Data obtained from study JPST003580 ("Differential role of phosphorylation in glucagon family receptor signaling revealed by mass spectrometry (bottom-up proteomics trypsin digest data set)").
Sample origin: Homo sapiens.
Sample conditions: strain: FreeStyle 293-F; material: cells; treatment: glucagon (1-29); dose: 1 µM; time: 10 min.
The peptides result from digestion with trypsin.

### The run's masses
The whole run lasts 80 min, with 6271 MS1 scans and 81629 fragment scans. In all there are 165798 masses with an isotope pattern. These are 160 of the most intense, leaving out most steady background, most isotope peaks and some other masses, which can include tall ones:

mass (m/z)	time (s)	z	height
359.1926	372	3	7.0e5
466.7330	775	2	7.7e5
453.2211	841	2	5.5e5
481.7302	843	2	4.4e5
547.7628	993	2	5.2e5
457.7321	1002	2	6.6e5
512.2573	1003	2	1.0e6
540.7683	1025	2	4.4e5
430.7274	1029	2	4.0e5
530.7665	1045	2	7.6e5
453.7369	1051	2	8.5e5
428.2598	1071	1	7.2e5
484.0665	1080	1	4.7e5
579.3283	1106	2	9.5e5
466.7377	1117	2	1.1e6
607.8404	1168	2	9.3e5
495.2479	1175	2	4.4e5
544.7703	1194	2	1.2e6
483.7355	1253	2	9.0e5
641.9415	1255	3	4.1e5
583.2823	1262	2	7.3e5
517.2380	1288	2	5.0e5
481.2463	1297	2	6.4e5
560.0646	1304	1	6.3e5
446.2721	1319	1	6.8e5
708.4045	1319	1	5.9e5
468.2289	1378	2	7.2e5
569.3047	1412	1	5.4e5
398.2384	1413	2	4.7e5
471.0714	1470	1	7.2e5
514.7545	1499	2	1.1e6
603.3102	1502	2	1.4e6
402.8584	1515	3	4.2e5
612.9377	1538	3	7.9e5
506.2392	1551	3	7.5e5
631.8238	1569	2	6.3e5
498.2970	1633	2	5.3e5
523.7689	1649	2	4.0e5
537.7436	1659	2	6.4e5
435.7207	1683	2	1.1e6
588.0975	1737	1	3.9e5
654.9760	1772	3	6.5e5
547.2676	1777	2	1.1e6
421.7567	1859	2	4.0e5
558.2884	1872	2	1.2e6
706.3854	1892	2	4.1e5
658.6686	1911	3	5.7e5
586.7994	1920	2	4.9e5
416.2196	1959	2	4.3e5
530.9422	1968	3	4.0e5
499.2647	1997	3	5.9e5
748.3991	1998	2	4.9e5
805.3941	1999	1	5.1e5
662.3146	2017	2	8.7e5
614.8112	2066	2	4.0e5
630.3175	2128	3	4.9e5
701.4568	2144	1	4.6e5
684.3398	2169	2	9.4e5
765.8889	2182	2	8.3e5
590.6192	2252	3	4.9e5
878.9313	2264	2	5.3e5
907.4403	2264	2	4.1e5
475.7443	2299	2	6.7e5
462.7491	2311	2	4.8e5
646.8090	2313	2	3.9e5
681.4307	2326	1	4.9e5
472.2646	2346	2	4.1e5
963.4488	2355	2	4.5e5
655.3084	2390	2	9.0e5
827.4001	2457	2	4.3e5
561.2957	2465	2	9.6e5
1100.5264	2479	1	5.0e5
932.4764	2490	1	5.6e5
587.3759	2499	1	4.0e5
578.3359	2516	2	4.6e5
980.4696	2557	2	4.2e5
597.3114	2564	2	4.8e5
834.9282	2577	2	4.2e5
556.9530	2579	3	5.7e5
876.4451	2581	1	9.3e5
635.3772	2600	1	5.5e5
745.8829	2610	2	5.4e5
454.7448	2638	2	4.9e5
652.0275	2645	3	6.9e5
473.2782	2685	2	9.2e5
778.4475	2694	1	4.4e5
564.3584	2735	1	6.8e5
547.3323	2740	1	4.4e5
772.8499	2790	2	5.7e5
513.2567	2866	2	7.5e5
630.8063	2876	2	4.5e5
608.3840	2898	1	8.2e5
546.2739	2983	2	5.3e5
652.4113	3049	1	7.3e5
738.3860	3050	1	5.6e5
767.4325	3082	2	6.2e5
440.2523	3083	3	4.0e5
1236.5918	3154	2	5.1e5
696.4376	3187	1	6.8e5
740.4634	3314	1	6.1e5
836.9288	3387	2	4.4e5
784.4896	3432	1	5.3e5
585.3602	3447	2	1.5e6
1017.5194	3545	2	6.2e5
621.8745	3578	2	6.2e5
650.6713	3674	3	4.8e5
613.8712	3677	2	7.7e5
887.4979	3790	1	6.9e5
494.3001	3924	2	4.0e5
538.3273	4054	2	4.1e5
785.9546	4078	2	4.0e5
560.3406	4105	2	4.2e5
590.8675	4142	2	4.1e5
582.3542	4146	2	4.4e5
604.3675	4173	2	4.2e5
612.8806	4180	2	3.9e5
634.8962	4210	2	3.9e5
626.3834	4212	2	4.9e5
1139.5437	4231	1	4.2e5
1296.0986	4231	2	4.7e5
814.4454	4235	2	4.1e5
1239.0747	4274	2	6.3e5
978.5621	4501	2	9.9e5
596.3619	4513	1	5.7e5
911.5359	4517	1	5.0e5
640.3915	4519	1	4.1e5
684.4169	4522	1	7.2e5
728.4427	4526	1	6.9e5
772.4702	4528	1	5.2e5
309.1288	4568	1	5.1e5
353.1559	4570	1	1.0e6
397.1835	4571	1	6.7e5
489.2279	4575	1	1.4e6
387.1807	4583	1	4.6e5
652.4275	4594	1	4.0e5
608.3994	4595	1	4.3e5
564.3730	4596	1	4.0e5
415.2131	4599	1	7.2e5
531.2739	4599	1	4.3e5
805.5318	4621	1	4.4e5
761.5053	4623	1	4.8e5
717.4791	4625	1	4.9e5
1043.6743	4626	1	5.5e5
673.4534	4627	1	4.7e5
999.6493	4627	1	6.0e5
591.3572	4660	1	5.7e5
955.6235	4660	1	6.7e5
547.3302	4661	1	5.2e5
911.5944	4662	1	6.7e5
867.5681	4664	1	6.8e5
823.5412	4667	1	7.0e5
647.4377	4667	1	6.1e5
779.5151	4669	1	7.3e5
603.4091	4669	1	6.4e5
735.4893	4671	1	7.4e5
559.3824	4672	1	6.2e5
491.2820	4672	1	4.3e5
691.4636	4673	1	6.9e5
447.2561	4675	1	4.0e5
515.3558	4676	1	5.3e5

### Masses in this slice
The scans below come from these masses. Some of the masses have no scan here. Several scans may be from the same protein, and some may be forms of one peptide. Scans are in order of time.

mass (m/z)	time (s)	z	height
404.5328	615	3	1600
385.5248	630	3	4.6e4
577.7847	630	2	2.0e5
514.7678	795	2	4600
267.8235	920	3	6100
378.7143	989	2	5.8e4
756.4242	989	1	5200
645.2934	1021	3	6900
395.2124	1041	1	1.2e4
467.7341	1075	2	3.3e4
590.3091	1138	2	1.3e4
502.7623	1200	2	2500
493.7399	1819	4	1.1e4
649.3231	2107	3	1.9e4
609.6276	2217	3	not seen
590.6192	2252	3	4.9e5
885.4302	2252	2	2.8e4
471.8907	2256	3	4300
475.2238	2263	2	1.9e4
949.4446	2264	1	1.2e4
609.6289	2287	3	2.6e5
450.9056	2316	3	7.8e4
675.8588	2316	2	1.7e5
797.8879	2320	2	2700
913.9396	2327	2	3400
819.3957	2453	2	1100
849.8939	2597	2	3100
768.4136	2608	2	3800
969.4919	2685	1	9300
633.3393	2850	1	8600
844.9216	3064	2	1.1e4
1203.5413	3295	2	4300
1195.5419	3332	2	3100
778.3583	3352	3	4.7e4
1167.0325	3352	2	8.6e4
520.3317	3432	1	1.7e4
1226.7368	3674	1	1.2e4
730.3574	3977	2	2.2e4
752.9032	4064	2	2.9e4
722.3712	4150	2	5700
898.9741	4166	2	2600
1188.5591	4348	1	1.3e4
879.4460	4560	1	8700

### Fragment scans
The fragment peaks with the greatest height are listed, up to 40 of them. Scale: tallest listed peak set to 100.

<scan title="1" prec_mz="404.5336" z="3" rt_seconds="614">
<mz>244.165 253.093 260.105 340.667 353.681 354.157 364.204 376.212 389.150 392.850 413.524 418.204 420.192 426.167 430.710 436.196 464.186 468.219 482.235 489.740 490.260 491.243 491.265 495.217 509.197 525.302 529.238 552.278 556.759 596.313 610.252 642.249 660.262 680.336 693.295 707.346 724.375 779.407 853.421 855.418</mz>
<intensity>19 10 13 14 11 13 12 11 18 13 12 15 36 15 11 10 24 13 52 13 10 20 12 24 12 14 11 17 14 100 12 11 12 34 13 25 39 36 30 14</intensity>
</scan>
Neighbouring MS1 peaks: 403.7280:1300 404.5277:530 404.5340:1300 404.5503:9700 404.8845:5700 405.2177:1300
Ion assignments:
y2: 244.165
int MQ: 260.105
y6-H2O²⁺: 353.681
int MQE: 389.150
y7-H2O²⁺: 418.204
y8-H2O²⁺: 482.235
y8²⁺: 491.243
y9²⁺: 556.759
y5: 596.313
y6-NH3: 707.346
y6: 724.375
y7: 853.421
Shortlist:
* VMQEQGTH(cam)PK (prob. 70%)
From: Myosin-9 (MYH9, P35579), if the peptide is right

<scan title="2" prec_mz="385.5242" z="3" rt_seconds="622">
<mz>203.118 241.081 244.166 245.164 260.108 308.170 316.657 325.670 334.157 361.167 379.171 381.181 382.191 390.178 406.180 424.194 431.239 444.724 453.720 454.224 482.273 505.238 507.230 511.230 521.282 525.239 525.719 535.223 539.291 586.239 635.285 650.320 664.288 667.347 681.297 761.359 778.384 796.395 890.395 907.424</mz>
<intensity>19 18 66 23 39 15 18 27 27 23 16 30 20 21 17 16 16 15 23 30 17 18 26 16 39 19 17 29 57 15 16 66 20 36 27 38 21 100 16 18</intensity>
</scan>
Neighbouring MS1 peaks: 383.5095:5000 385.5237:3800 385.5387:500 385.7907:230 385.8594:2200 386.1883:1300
Ion assignments:
a2: 203.118
y2: 244.166
int MQ: 260.108
y6-NH3²⁺: 325.670
int QGTH: 424.194
y8-H2O²⁺: 453.720
y8-NH3²⁺: 454.224
y4: 482.273
y5-H2O: 521.282
y5: 539.291
y6-NH3: 650.320
y6: 667.347
y7-H2O: 778.384
y7: 796.395
y8-NH3: 907.424
Shortlist:
* VMQEQGTHPK (prob. 99%)
From: Myosin-9 (MYH9, P35579)

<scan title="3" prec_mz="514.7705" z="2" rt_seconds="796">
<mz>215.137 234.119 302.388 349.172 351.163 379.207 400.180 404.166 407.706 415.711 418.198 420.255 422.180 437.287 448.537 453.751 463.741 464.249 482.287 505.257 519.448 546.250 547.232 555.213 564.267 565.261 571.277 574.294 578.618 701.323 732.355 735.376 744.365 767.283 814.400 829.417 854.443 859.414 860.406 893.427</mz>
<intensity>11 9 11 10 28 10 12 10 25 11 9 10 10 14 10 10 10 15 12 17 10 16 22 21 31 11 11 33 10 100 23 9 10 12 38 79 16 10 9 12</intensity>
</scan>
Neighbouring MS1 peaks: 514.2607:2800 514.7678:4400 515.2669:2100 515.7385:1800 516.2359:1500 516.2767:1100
Ion assignments:
b2: 215.137
y3: 349.172
y6²⁺: 351.163
int LHQ: 379.207
y7²⁺: 407.706
y4-H2O: 418.198
y8²⁺: 464.249
y5-H2O: 546.250
y5-NH3: 547.232
y5: 564.267
y6: 701.323
y7: 814.400
Shortlist:
* TLLHQSSDK (prob. 99%)
From: Myosin-9 (MYH9, P35579)

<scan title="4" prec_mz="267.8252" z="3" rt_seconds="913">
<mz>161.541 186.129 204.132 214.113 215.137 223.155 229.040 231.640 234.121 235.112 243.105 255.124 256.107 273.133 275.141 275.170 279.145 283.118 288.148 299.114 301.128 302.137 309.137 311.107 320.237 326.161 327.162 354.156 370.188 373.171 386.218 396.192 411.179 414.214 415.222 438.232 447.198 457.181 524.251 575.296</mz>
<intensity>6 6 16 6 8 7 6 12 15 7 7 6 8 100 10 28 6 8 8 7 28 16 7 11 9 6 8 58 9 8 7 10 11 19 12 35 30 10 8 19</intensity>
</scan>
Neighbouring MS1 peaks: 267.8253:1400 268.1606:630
Ion assignments:
y2: 204.132
y3: 275.170
y5²⁺: 288.148
y4: 438.232
y5: 575.296
Shortlist:
* IIHYAGK (prob. 95%)
From: Myosin-9 (MYH9, P35579) (or a close relative)

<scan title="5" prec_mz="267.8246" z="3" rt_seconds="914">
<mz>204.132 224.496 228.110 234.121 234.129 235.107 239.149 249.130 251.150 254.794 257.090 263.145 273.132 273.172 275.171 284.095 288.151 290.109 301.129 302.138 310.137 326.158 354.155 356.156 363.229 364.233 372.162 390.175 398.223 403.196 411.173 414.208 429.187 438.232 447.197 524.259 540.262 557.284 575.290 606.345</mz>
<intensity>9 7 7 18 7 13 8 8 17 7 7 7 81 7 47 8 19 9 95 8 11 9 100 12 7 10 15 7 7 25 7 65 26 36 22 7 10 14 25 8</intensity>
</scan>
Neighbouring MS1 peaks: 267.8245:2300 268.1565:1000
The same precursor as scan 4 and at about the same time. Shared peaks include scan 4's y2, y3, y4, y5 and y5²⁺.
Ion assignments:
y2: 204.132
y3: 275.171
y5²⁺: 288.151
b3: 364.233
y4: 438.232
y5: 575.290
Shortlist:
* IIHYAGK (prob. 95%)
From: Myosin-9 (MYH9, P35579) (or a close relative)

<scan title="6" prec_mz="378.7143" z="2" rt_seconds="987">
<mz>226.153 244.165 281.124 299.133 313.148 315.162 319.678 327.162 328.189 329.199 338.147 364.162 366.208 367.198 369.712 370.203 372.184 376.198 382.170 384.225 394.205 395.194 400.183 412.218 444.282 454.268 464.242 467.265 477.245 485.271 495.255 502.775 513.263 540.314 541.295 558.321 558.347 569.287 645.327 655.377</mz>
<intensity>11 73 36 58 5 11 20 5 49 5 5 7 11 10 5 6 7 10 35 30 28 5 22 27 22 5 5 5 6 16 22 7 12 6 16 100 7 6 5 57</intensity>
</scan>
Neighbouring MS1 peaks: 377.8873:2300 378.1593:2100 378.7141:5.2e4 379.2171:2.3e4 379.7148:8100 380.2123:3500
Ion assignments:
y2-H2O: 226.153
y2: 244.165
int PNS-H2O: 281.124
int PNS: 299.133
b3: 313.148
int NSI: 315.162
y6-NH3²⁺: 319.678
y6²⁺: 328.189
p-H2O²⁺: 369.712
p-NH3²⁺: 370.203
a4: 372.184
b4-H2O: 382.170
b4: 400.183
int PNSI: 412.218
y4: 444.282
a5: 485.271
b5-H2O: 495.255
b5: 513.263
y5-H2O: 540.314
y5-NH3: 541.295
y5: 558.321
y6: 655.377
Shortlist:
* TPNSIPK (prob. 99%)
From: Myosin-9 (MYH9, P35579)

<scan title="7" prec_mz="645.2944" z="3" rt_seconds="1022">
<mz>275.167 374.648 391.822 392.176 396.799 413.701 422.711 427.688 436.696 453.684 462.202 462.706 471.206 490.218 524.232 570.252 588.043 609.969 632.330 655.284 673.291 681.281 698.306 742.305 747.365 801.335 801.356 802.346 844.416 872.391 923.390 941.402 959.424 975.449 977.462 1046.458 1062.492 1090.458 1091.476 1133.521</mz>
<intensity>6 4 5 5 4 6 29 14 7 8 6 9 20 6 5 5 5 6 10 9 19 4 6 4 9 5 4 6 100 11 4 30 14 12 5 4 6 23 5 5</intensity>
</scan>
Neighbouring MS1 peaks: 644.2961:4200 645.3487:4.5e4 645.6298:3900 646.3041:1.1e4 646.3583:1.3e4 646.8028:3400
Ion assignments:
y2: 275.167
b6-H2O²⁺: 392.176
y8-H2O²⁺: 413.701
y8²⁺: 422.711
b7-H2O²⁺: 427.688
b7²⁺: 436.696
b8-H2O²⁺: 471.206
int PDNTAA: 570.252
y6: 632.330
b5-H2O: 655.284
b5: 673.291
y7: 747.365
b6: 801.356
y8: 844.416
b7: 872.391
b8-H2O: 941.402
b8: 959.424
y9: 975.449
y10: 1062.492
b9: 1090.458
y11: 1133.521
Shortlist:
* (cam)-ERNTDQASMPDNTAAQK (prob. 55%)
* E(cam)RNTDQASMPDNTAAQK (prob. 5%)
From: Myosin-9 (MYH9, P35579) (or a close relative), if the peptide is right

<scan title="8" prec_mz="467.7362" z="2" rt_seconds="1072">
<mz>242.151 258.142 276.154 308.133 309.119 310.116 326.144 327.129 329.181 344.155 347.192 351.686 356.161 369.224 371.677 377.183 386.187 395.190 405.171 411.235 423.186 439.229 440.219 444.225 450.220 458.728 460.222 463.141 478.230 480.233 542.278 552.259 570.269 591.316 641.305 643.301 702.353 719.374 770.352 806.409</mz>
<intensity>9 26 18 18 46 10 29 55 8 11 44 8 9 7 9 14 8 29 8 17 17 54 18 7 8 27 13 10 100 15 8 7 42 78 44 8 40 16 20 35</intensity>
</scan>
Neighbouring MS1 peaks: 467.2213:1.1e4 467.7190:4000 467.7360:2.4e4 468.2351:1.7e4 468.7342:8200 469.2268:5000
Ion assignments:
int QL: 242.151
y2-H2O: 258.142
y2: 276.154
b3-H2O: 326.144
b3-NH3: 327.129
y3-H2O: 329.181
b3: 344.155
y3: 347.192
y7-NH3²⁺: 395.190
b4-H2O: 439.229
int QLMA: 444.225
p-H2O²⁺: 458.728
y4-H2O: 460.222
y4: 478.230
b5-H2O: 570.269
y5: 591.316
b6-H2O: 641.305
y6-NH3: 702.353
y6: 719.374
b7-H2O: 770.352
y7: 806.409
Shortlist:
* QSQLMAEK (prob. 99%)
From: Myosin-9 (MYH9, P35579)

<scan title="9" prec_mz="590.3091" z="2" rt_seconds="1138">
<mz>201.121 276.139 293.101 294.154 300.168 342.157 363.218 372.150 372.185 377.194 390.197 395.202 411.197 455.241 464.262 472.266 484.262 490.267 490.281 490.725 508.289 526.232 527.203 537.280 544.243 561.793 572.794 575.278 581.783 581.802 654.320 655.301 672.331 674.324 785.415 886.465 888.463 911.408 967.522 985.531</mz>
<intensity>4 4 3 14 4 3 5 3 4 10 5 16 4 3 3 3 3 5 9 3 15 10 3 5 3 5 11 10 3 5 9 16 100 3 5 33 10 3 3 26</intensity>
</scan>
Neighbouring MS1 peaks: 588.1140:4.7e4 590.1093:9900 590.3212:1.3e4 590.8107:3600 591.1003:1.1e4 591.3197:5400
Ion assignments:
int VT: 201.121
b3: 294.154
int QQD: 372.150
y3-H2O: 372.185
b4-H2O: 377.194
y3: 390.197
b4: 395.202
int PGQQ: 411.197
y9-H2O²⁺: 484.262
b5-H2O: 490.281
b5: 508.289
y10²⁺: 561.793
y5: 575.278
p-NH3²⁺: 581.802
y6-H2O: 654.320
y6-NH3: 655.301
y6: 672.331
y7: 785.415
y8: 886.465
y9-H2O: 967.522
y9: 985.531
Shortlist:
* GHVTIPGQQDK (prob. 99%)
From: Myosin-9 (MYH9, P35579)

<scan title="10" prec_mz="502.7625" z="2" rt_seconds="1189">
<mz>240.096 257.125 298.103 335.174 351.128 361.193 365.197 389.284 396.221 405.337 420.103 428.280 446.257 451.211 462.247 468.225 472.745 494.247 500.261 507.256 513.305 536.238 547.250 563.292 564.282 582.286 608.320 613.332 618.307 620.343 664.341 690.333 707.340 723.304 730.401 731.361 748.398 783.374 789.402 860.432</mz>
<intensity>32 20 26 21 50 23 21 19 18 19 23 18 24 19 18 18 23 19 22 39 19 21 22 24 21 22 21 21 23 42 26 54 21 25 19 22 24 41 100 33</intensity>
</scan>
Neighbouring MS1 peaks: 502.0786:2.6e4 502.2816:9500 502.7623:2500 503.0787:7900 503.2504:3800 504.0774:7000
Ion assignments:
b2-NH3: 240.096
b2: 257.125
y2: 335.174
p-NH3²⁺: 494.247
y4: 507.256
b5-NH3: 582.286
y5: 620.343
y6-H2O: 730.401
y6: 748.398
Shortlist:
* QQQLTAM(cam)K (prob. 70%)
From: Myosin-9 (MYH9, P35579) (or a close relative), if the peptide is right

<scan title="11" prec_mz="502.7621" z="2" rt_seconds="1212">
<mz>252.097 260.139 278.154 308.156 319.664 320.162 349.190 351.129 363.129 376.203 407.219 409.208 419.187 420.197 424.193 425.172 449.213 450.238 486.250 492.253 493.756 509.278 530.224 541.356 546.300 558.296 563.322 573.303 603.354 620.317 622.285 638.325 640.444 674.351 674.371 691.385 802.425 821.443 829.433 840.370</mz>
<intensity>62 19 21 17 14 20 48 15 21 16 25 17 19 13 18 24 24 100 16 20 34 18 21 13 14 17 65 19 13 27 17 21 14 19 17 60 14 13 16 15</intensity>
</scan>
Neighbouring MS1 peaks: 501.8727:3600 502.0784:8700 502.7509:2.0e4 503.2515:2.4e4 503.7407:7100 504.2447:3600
Ion assignments:
y2: 278.154
y3: 349.190
b3-H2O: 424.193
b3-NH3: 425.172
y4: 450.238
p-H2O²⁺: 493.756
y5-NH3: 546.300
y5: 563.322
b5-H2O: 638.325
y6-NH3: 674.351
y6: 691.385
Shortlist:
* (cam)-QQQLTAMK (prob. 70%)
From: Myosin-9 (MYH9, P35579) (or a close relative), if the peptide is right

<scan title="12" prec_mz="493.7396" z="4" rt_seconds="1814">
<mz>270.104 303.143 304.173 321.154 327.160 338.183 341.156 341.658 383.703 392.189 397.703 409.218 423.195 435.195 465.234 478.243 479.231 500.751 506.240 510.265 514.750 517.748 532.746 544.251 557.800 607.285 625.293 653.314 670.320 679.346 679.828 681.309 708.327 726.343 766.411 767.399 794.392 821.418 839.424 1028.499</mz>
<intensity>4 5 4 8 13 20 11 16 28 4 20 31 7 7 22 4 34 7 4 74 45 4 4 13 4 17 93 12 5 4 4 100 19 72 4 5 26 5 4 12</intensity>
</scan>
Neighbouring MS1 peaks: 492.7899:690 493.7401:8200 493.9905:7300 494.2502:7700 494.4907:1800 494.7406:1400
Ion assignments:
y2-NH3: 321.154
y2: 338.183
y3-NH3: 392.189
y3: 409.218
y4: 510.265
y5-H2O: 607.285
y5: 625.293
y6-H2O: 708.327
y6: 726.343
y7-H2O: 821.418
y7: 839.424
Shortlist:
* (cam)-HEMPPHIYAITDTAYR (prob. 35%)
From: Myosin-9 (MYH9, P35579), if the peptide is right

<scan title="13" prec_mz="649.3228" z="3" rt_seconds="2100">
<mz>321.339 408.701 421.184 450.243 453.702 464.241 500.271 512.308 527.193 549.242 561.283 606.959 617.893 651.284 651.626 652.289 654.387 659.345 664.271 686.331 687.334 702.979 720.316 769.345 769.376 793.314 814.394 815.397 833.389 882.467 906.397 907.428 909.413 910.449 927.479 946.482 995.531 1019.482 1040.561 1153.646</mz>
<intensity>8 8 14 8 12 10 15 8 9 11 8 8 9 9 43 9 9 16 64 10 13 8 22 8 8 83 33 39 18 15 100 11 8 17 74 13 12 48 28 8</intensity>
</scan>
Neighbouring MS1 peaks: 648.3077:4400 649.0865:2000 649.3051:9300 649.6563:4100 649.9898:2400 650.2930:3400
Ion assignments:
y3: 421.184
y7²⁺: 453.702
b7²⁺: 464.241
b4: 500.271
y4: 549.242
y5: 664.271
b5: 686.331
y6: 793.314
b6: 814.394
y7: 906.397
b7-NH3: 910.449
b7: 927.479
y8: 1019.482
b8: 1040.561
b9: 1153.646
Shortlist:
* KLEEE(cam)QIILEDQNC(cam)K (prob. 60%)
From: Myosin-9 (MYH9, P35579), if the peptide is right

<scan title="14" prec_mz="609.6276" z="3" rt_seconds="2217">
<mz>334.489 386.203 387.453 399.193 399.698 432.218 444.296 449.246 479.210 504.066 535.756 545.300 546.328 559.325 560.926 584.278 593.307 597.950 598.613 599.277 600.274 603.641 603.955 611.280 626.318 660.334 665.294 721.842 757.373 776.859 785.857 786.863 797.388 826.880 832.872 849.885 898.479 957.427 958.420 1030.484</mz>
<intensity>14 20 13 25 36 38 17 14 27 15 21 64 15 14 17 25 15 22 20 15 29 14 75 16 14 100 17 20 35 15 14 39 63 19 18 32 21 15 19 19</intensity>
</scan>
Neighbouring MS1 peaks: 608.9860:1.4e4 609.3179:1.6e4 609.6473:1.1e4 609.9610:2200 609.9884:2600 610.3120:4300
Ion assignments:
b3: 386.203
y6²⁺: 399.193
y3: 432.218
y7²⁺: 479.210
y8²⁺: 535.756
y4: 545.300
b9²⁺: 584.278
y9²⁺: 600.274
p-NH3³⁺: 603.955
y5: 660.334
b6: 757.373
y12-H2O²⁺: 776.859
y12²⁺: 785.857
y6: 797.388
b13²⁺: 826.880
y13²⁺: 849.885
y7: 957.427
b8: 1030.484
Shortlist:
* KQELEEIC(cam)HDLE(cam)AR (prob. 70%)
From: Myosin-9 (MYH9, P35579), if the peptide is right

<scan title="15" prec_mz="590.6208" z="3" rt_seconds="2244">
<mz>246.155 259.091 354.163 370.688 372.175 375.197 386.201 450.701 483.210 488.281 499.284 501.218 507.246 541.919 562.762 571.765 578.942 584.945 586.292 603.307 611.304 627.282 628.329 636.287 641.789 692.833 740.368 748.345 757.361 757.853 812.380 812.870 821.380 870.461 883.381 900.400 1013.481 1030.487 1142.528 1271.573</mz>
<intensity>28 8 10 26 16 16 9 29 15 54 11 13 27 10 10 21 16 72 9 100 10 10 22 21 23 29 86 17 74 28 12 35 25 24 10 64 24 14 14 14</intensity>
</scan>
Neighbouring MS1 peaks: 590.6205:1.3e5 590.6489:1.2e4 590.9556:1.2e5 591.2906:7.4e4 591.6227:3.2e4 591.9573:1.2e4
Ion assignments:
y2: 246.155
int EE: 259.091
int ELE-H2O: 354.163
y6²⁺: 370.688
int ELE: 372.175
y3: 375.197
b3: 386.201
y7²⁺: 450.701
y4: 488.281
b4: 499.284
int ELEE: 501.218
y8²⁺: 507.246
y9-H2O²⁺: 562.762
y9²⁺: 571.765
p-NH3³⁺: 584.945
y5-NH3: 586.292
y5: 603.307
b5-NH3: 611.304
y10-H2O²⁺: 627.282
b5: 628.329
y10²⁺: 636.287
b10²⁺: 641.789
y11²⁺: 692.833
y6: 740.368
y12-H2O²⁺: 748.345
b6: 757.361
y13-H2O²⁺: 812.380
y13-NH3²⁺: 812.870
y13²⁺: 821.380
b7: 870.461
y7-NH3: 883.381
y7: 900.400
y8: 1013.481
b8: 1030.487
y9: 1142.528
y10: 1271.573
Shortlist:
* KQELEEIC(cam)HDLEAR (prob. 99%)
From: Myosin-9 (MYH9, P35579)

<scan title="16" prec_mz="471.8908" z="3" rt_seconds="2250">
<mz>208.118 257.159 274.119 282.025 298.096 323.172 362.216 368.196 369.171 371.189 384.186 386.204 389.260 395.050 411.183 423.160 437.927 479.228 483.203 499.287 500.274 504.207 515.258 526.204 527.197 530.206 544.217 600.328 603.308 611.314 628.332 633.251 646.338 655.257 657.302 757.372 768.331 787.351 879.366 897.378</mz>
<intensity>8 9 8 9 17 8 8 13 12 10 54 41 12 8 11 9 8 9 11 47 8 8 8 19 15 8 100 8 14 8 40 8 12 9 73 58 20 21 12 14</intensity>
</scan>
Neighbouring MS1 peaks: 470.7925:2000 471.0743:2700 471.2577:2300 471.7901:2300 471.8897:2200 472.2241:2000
Relative to scan 15, this peptide measures about 356.19 Da lighter. Recurring here: scan 15's b3, b4, b5 and b6. Moved by the same mass: that scan's y6 to 384.186 (y3 here), y7 to 544.217 (y4 here), y8 to 657.302 (y5 here).
Ion assignments:
b2: 257.159
int C(cam)H: 298.096
b3-H2O: 368.196
b3-NH3: 369.171
y3: 384.186
b3: 386.204
int IC(cam)H: 411.183
b4: 499.287
y4-H2O: 526.204
y4: 544.217
b5: 628.332
y5: 657.302
b6: 757.372
y6-H2O: 768.331
y7-H2O: 897.378
Shortlist:
* KQELEEIC(cam)HDL (prob. 99%)
From: Myosin-9 (MYH9, P35579)

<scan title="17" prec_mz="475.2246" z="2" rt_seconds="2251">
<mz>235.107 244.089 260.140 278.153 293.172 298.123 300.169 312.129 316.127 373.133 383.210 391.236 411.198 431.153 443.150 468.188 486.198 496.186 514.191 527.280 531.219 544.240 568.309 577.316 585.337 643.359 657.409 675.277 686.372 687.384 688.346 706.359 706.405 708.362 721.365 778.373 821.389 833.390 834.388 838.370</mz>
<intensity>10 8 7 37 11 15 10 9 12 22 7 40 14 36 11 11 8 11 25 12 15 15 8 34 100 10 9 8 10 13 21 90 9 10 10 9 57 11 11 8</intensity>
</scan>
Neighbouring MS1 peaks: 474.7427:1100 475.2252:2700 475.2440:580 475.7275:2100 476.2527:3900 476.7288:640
Ion assignments:
b2: 244.089
y2-H2O: 260.140
y2: 278.153
int WL: 300.169
int EW: 316.127
b3: 373.133
y3: 391.236
y6²⁺: 411.198
int DEW: 431.153
int DEWL: 544.240
y4: 577.316
y5-H2O: 688.346
y5: 706.359
y6: 821.389
Shortlist:
* (cam)-ADEWLMK (prob. 90%)
From: Myosin-9 (MYH9, P35579) (or a close relative)

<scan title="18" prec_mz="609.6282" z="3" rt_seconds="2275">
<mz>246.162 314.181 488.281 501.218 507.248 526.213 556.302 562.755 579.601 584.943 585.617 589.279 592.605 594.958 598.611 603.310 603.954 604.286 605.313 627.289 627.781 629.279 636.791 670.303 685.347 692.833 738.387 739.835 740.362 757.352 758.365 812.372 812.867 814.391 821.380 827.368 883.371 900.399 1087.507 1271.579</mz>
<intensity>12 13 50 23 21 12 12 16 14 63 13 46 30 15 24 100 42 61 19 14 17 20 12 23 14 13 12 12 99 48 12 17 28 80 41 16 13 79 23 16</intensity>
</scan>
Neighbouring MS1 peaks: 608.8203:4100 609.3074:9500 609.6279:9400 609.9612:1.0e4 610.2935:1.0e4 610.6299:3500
Relative to scan 15, this peptide measures about 57.02 Da heavier. The peaks in common include scan 15's y4, y5, y6, y7, y8²⁺, y10, y11²⁺ and y13²⁺. Moved by the same mass, divided by the ion's charge: that scan's b4 to 556.302, b5 to 685.347, b6 to 814.391, b8 to 1087.507, b10²⁺ to 670.303.
Ion assignments:
b2: 314.181
y4: 488.281
int ELEE: 501.218
y8²⁺: 507.248
b4: 556.302
y9-H2O²⁺: 562.755
y5: 603.310
p-NH3³⁺: 603.954
b9-NH3²⁺: 604.286
y10-H2O²⁺: 627.289
y10-NH3²⁺: 627.781
b10²⁺: 670.303
b5: 685.347
y11²⁺: 692.833
y6: 740.362
y12²⁺: 757.352
y13-H2O²⁺: 812.372
y13-NH3²⁺: 812.867
b6: 814.391
y13²⁺: 821.380
y7-NH3: 883.371
y7: 900.399
b8: 1087.507
y10: 1271.579
Shortlist:
* (cam)-KQELEEIC(cam)HDLEAR (prob. 65%)
* K(cam)QELEEIC(cam)HDLEAR (prob. 25%)
From: Myosin-9 (MYH9, P35579)

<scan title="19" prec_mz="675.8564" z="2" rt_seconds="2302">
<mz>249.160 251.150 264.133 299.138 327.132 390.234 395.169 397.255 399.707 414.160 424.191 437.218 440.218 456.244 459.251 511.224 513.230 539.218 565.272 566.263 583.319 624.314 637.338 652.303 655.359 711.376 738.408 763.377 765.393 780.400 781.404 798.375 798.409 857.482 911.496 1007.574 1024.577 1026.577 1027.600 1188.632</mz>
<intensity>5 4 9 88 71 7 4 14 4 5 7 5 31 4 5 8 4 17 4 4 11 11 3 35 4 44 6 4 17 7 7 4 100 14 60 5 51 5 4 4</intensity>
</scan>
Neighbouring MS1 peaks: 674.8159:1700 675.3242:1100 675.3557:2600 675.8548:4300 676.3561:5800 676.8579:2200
Ion assignments:
int HL: 251.150
a2: 299.138
b2: 327.132
int AGEH: 395.169
y3: 397.255
y8²⁺: 399.707
b3: 440.218
y5: 583.319
y7: 711.376
y8-H2O: 780.400
y8: 798.409
y9: 911.496
y10: 1024.577
Shortlist:
* YYLLSGAGEHLK (prob. 99%)
From: Myosin-9 (MYH9, P35579)

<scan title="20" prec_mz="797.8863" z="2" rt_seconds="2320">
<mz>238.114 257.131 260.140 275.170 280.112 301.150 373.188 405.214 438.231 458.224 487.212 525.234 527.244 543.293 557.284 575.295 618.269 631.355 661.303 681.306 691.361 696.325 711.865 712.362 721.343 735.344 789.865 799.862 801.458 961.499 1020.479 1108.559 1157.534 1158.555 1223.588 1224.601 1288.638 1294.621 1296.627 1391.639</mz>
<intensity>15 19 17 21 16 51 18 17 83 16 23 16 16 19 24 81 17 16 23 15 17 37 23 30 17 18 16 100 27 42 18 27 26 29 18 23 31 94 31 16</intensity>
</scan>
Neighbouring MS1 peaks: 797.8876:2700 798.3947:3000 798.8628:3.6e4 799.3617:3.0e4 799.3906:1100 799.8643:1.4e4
Compared with scan 4, the neutral mass is about 793.30 Da heavier. Recurring here: scan 4's y3, y4 and y5.
Ion assignments:
y3: 275.170
b2: 301.150
y4: 438.231
b4: 487.212
y5: 575.295
b11²⁺: 696.325
y12²⁺: 711.865
y12²⁺+i: 712.362
y7: 801.458
y8: 961.499
b8: 1020.479
y9: 1108.559
b9: 1157.534
y10: 1223.588
y10+i: 1224.601
y11: 1294.621
b11: 1391.639
Shortlist:
* (cam)-DKADFC(cam)IIHYAGK (prob. 80%)
* D(cam)KADFC(cam)IIHYAGK (prob. 10%)
From: Myosin-9 (MYH9, P35579) (or a close relative)

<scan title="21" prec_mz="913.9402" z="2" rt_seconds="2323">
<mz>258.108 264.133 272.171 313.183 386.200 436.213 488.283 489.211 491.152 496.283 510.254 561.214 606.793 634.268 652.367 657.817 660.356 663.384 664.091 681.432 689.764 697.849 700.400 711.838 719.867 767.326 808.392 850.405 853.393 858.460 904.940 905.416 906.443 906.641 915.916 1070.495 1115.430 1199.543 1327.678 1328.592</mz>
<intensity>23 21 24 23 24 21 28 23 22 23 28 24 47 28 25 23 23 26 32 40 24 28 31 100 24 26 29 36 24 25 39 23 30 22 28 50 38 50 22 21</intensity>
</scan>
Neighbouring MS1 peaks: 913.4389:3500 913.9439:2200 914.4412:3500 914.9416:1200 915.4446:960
Ion assignments:
b3: 386.200
y4: 488.283
p-H2O²⁺: 904.940
p-NH3²⁺: 905.416
y8: 1070.495
y9: 1199.543
y10: 1328.592
Shortlist:
* KQELEEIC(cam)H(cam)DLEAR (prob. 30%)
* KQELEEIC(cam)HD(cam)LEAR (prob. 5%)
From: Myosin-9 (MYH9, P35579), if the peptide is right

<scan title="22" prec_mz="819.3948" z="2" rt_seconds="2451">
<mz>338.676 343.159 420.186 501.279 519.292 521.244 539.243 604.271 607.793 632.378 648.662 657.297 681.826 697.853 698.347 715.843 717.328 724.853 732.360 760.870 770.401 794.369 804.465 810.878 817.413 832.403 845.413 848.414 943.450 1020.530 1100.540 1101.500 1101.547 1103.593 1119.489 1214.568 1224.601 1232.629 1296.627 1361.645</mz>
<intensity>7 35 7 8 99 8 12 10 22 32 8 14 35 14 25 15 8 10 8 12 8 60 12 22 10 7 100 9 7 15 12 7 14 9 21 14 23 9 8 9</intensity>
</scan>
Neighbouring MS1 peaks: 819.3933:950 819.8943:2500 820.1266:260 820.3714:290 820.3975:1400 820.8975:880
Ion assignments:
b3: 343.159
y5: 519.292
y6: 632.378
y14²⁺: 697.853
y8: 804.465
p-NH3²⁺: 810.878
y10: 1020.530
b11-H2O: 1101.500
b11: 1119.489
y12: 1224.601
Shortlist:
* DQVAGM(ox)SETALPGAFK (prob. 90%)
From: Myosin-9 (MYH9, P35579)

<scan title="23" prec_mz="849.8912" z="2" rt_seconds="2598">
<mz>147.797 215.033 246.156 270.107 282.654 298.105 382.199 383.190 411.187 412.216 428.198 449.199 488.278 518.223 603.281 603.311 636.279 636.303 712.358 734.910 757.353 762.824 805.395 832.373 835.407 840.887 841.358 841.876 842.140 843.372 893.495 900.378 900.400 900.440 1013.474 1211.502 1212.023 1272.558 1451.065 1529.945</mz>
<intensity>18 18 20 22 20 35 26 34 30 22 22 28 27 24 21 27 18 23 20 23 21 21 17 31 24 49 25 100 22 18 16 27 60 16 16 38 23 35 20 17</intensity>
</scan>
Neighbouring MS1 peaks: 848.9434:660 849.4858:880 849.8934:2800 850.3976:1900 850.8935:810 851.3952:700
Relative to scan 15, the neutral mass is about 71.07 Da lighter. The peaks in common include that scan's y2, y4, y5, y7, y8 and y10²⁺.
Ion assignments:
y2: 246.156
b2-NH3: 298.105
b3-NH3: 411.187
y4: 488.278
y5: 603.311
y10²⁺: 636.279
y12²⁺: 757.353
p-H2O²⁺: 840.887
y7: 900.400
y8: 1013.474
b9: 1211.502
Shortlist:
* (cam)-QELEEIC(cam)HDLEAR (prob. 80%)
* QE(cam)LEEIC(cam)HDLEAR (prob. 5%)
From: Myosin-9 (MYH9, P35579)

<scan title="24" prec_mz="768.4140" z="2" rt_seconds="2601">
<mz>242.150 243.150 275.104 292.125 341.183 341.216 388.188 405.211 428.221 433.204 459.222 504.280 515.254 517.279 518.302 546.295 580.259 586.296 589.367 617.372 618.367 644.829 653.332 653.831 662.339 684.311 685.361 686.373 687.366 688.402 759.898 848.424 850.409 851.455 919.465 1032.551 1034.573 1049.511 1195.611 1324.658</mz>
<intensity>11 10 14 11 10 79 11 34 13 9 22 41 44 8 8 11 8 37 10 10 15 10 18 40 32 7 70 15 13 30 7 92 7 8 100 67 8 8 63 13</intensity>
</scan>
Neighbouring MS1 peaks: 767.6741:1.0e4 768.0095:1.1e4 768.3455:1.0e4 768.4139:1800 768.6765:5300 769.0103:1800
Ion assignments:
int IQ: 242.150
b3: 341.216
int IQY: 405.211
y3: 428.221
b4: 504.280
y4: 515.254
y5: 586.296
a5: 589.367
b5: 617.372
y11-H2O²⁺: 653.332
y11-NH3²⁺: 653.831
y11²⁺: 662.339
y6: 685.361
b6: 688.402
p-NH3²⁺: 759.898
y7: 848.424
b7: 851.455
y8: 919.465
y9: 1032.551
y10: 1195.611
Shortlist:
* VIQYLAYVASSH(cam)K (prob. 70%)
From: Myosin-9 (MYH9, P35579), if the peptide is right

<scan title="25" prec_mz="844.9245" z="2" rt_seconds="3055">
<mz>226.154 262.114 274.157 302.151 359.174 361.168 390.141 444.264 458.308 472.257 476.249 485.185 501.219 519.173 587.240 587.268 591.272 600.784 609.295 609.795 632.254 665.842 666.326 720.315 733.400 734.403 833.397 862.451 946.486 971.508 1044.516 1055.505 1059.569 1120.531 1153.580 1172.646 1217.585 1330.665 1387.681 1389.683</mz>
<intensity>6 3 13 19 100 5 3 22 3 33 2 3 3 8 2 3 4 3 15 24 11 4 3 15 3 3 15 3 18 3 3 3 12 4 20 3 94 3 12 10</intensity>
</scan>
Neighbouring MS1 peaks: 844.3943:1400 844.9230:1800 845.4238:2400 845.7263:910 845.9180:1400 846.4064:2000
Ion assignments:
a2: 274.157
b2: 302.151
b3: 359.174
a4: 444.264
y4: 458.308
b4: 472.257
int PEEE: 485.185
y10-NH3²⁺: 600.784
y10²⁺: 609.295
y11²⁺: 665.842
y6: 733.400
y7: 862.451
y9: 1120.531
y10-CH4SO: 1153.580
y10: 1217.585
y11: 1330.665
y12: 1387.681
Shortlist:
* (cam)-IMGIPEEEQM(ox)GLLR (prob. 75%)
From: Myosin-9 (MYH9, P35579), if the peptide is right

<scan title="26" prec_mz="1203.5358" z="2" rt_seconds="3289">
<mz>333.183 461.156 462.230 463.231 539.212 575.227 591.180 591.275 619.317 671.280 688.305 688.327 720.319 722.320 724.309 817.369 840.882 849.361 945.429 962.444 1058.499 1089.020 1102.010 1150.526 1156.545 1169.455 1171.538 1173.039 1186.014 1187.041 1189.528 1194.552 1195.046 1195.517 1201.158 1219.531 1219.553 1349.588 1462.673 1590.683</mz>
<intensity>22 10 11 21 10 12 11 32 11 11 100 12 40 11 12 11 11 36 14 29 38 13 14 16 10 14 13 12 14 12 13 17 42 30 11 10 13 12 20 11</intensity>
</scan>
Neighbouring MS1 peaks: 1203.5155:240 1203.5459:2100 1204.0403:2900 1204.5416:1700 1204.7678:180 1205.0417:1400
Ion assignments:
y4: 462.230
b4: 575.227
y5: 591.275
b5-NH3: 671.280
b5: 688.305
y6: 720.319
y7: 849.361
y8-NH3: 945.429
y8: 962.444
b8: 1058.499
p-CH4SO²⁺: 1171.538
p-H2O²⁺: 1194.552
p-NH3²⁺: 1195.046
y10: 1219.553
Shortlist:
* (cam)-M(ox)QQNIQELEEQLEEEESAR (prob. 75%)
From: Myosin-9 (MYH9, P35579), if the peptide is right

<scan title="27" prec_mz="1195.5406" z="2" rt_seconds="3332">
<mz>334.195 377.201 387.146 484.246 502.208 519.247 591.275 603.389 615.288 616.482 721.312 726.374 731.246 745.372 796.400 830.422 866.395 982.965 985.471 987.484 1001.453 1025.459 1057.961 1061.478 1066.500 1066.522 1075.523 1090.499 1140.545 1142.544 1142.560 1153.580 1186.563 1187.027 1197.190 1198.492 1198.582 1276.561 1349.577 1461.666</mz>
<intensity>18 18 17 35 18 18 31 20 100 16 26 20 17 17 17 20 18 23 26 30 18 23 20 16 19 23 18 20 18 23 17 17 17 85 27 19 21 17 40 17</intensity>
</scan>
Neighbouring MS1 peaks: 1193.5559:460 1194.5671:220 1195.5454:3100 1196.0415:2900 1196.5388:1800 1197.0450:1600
Ion assignments:
int QQNI: 484.246
b4: 502.208
y5: 591.275
b5: 615.288
b8: 985.471
y9: 1090.499
p-NH3²⁺: 1187.027
y10: 1276.561
Shortlist:
* MQQNIQELEE(cam)QLEEEESAR (prob. 35%)
From: Myosin-9 (MYH9, P35579), if the peptide is right

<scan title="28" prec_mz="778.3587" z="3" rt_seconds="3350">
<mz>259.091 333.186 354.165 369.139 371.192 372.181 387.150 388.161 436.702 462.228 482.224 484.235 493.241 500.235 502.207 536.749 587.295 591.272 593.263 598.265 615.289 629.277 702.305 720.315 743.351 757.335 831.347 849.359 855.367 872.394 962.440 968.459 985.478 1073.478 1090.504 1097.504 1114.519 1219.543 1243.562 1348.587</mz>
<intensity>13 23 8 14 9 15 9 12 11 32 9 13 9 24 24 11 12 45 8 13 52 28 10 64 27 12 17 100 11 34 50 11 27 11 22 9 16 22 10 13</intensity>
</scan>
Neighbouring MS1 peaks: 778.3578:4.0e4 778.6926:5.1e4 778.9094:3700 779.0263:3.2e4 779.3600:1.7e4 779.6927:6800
Ion assignments:
int EE: 259.091
y3: 333.186
int EEQ-H2O: 369.139
int IQE: 371.192
int EEQ: 387.150
b3: 388.161
y4: 462.228
int QELE: 500.235
b4: 502.207
y9-H2O²⁺: 536.749
a5: 587.295
y5: 591.272
b5-NH3: 598.265
b5: 615.289
y6-H2O: 702.305
y6: 720.315
b6: 743.351
y7-H2O: 831.347
y7: 849.359
b7-NH3: 855.367
b7: 872.394
y8: 962.440
b8-NH3: 968.459
b8: 985.478
y9-NH3: 1073.478
y9: 1090.504
b9-NH3: 1097.504
b9: 1114.519
y10: 1219.543
b10: 1243.562
y11: 1348.587
Shortlist:
* MQQNIQELEEQLEEEESAR (prob. 99%)
From: Myosin-9 (MYH9, P35579)

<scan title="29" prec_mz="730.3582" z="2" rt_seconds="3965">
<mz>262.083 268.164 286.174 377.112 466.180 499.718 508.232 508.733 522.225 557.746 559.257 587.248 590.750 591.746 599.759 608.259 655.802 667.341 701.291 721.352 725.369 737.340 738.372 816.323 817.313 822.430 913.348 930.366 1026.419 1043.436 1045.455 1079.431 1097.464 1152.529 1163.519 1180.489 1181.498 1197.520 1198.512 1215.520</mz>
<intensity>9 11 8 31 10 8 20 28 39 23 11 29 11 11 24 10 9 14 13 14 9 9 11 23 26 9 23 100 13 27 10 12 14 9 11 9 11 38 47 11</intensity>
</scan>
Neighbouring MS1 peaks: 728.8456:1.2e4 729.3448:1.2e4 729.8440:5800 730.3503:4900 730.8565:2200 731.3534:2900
Ion assignments:
b2: 262.083
int IAT-H2O: 268.164
int IAT: 286.174
b3: 377.112
a5: 559.257
b5: 587.248
int PLNDNI: 667.341
b6: 701.291
p-H2O²⁺: 721.352
b7: 816.323
b8-NH3: 913.348
b8: 930.366
b9-NH3: 1026.419
b9: 1043.436
b10-NH3: 1097.464
b11-H2O: 1197.520
b11-NH3: 1198.512
b11: 1215.520
Shortlist:
* NM(ox)DPLNDNIATLL (prob. 99%)
From: Myosin-9 (MYH9, P35579)

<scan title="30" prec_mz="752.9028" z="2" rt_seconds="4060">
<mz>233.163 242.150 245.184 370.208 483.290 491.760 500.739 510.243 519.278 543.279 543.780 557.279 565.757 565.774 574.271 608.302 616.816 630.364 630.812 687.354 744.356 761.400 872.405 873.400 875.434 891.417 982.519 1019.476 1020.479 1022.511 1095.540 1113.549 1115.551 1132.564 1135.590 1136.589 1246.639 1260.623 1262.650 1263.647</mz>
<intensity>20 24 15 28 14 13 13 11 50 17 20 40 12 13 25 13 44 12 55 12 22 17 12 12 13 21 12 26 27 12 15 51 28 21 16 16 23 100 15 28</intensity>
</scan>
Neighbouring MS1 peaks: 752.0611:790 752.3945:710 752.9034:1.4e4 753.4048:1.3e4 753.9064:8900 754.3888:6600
Ion assignments:
b2: 242.150
y2: 245.184
b3: 370.208
b4: 483.290
b8²⁺: 491.760
b9²⁺: 557.279
b5: 630.364
b10²⁺: 630.812
b11²⁺: 687.354
y6: 761.400
y7: 875.434
b8: 982.519
y8: 1022.511
b9-H2O: 1095.540
b9: 1113.549
y9: 1135.590
y9+i: 1136.589
y10-NH3: 1246.639
b10: 1260.623
y10: 1263.647
Shortlist:
* LQQLFNHTMFIL (prob. 99%)
From: Myosin-9 (MYH9, P35579) (or a close relative)

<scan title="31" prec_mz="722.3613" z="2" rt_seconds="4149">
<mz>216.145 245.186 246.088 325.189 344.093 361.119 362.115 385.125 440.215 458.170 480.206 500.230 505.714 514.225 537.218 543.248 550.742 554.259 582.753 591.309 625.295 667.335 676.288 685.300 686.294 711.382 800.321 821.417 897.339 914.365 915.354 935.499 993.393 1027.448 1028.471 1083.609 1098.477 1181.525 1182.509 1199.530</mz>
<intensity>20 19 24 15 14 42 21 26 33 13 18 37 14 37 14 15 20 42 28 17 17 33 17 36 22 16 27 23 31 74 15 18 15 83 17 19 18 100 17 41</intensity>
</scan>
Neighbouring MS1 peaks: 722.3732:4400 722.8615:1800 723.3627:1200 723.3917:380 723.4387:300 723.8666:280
Relative to scan 29, this peptide measures about 15.99 Da lighter. Moved by the same mass: scan 29's b2 to 246.088, b3 to 361.119, b6 to 685.300, b7 to 800.321, b8 to 914.365.
Ion assignments:
y2: 245.186
b2: 246.088
int PLN: 325.189
b3-NH3: 344.093
b3: 361.119
int DPLN: 440.215
b4: 458.170
int PLNDN: 554.259
int PLNDNI: 667.335
b6: 685.300
b7: 800.321
b8-NH3: 897.339
b8: 914.365
b9: 1027.448
y10: 1083.609
b10: 1098.477
b11-H2O: 1181.525
b11-NH3: 1182.509
b11: 1199.530
Shortlist:
* NMDPLNDNIATLL (prob. 99%)
From: Myosin-9 (MYH9, P35579)

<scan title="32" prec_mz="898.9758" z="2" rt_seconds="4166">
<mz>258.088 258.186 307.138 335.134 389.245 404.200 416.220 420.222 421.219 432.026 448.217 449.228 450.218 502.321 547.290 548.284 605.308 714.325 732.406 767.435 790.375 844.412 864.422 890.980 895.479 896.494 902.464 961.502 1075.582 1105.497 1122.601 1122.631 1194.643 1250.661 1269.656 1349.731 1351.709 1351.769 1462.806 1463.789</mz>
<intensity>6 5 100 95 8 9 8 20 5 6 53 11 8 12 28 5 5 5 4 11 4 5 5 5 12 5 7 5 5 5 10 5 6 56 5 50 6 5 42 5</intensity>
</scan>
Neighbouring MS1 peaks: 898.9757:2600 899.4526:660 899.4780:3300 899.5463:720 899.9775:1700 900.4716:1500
Ion assignments:
a3: 307.138
b3: 335.134
y3: 389.245
a4: 420.222
b4: 448.217
y4: 502.321
b5: 547.290
y7: 895.479
b9: 902.464
y9: 1122.601
y11: 1250.661
y12: 1349.731
y13: 1462.806
Shortlist:
* NGYIVGANIETYLLEK (prob. 90%)
From: Myosin-9 (MYH9, P35579)

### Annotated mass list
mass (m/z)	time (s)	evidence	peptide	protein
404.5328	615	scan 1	VMQEQGTH(cam)PK (uncertain)	MYH9, if the peptide is right
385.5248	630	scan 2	VMQEQGTHPK	MYH9
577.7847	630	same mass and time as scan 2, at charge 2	VMQEQGTHPK	MYH9
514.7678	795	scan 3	TLLHQSSDK	MYH9
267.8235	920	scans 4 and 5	IIHYAGK	MYH9 (or a close relative)
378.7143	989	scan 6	TPNSIPK	MYH9
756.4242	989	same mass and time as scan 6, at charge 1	TPNSIPK	MYH9
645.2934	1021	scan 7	(cam)-ERNTDQASMPDNTAAQK (uncertain)	MYH9 (or a close relative), if the peptide is right
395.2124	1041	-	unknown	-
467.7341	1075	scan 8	QSQLMAEK	MYH9
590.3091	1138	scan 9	GHVTIPGQQDK	MYH9
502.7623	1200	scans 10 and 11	QQQLTAM(cam)K (uncertain)	MYH9 (or a close relative), if the peptide is right
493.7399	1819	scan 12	(cam)-HEMPPHIYAITDTAYR (only a guess)	MYH9, if the peptide is right
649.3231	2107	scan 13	KLEEE(cam)QIILEDQNC(cam)K (uncertain)	MYH9, if the peptide is right
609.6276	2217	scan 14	KQELEEIC(cam)HDLE(cam)AR (uncertain)	MYH9, if the peptide is right
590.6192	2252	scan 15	KQELEEIC(cam)HDLEAR	MYH9
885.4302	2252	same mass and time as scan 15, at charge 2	KQELEEIC(cam)HDLEAR	MYH9
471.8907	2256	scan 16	KQELEEIC(cam)HDL	MYH9
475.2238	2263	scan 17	(cam)-ADEWLMK	MYH9 (or a close relative)
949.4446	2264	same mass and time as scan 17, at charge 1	(cam)-ADEWLMK	MYH9 (or a close relative)
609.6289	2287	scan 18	(cam)-KQELEEIC(cam)HDLEAR (site uncertain)	MYH9
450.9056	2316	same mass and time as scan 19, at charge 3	YYLLSGAGEHLK	MYH9
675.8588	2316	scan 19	YYLLSGAGEHLK	MYH9
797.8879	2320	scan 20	(cam)-DKADFC(cam)IIHYAGK (site uncertain)	MYH9 (or a close relative)
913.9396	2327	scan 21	KQELEEIC(cam)H(cam)DLEAR (only a guess)	MYH9, if the peptide is right
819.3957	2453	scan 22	DQVAGM(ox)SETALPGAFK	MYH9
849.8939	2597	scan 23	(cam)-QELEEIC(cam)HDLEAR (site uncertain)	MYH9
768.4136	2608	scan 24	VIQYLAYVASSH(cam)K (uncertain)	MYH9, if the peptide is right
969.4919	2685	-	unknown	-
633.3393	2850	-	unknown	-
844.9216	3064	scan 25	(cam)-IMGIPEEEQM(ox)GLLR (uncertain)	MYH9, if the peptide is right
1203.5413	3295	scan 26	(cam)-M(ox)QQNIQELEEQLEEEESAR (uncertain)	MYH9, if the peptide is right
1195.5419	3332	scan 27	MQQNIQELEE(cam)QLEEEESAR (only a guess)	MYH9, if the peptide is right
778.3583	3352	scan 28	MQQNIQELEEQLEEEESAR	MYH9
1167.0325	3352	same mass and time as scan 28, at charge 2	MQQNIQELEEQLEEEESAR	MYH9
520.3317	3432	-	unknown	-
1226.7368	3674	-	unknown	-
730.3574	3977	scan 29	NM(ox)DPLNDNIATLL	MYH9
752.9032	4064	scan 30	LQQLFNHTMFIL	MYH9 (or a close relative)
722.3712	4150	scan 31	NMDPLNDNIATLL	MYH9
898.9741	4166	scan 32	NGYIVGANIETYLLEK	MYH9
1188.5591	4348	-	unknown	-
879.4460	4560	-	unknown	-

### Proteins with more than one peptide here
- Scans 2, 3, 4, 5, 6, 8, 9, 15, 16, 17, 18, 19, 20, 22, 23, 28, 29, 30, 31 and 32: 17 peptides of Myosin-9 (MYH9, P35579). These scans cover residues 246-261, 278-289, 306-316, 476-487, 546-555, 564-576, 581-606, 622-637, 725-731, 875-882, 910-923 and 941-959 of its 1960 residues. 4 of the peptides could also come from a close relative. Scans 1, 7, 10, 11, 12, 13, 14, 21, 24, 25, 26 and 27 may belong here too.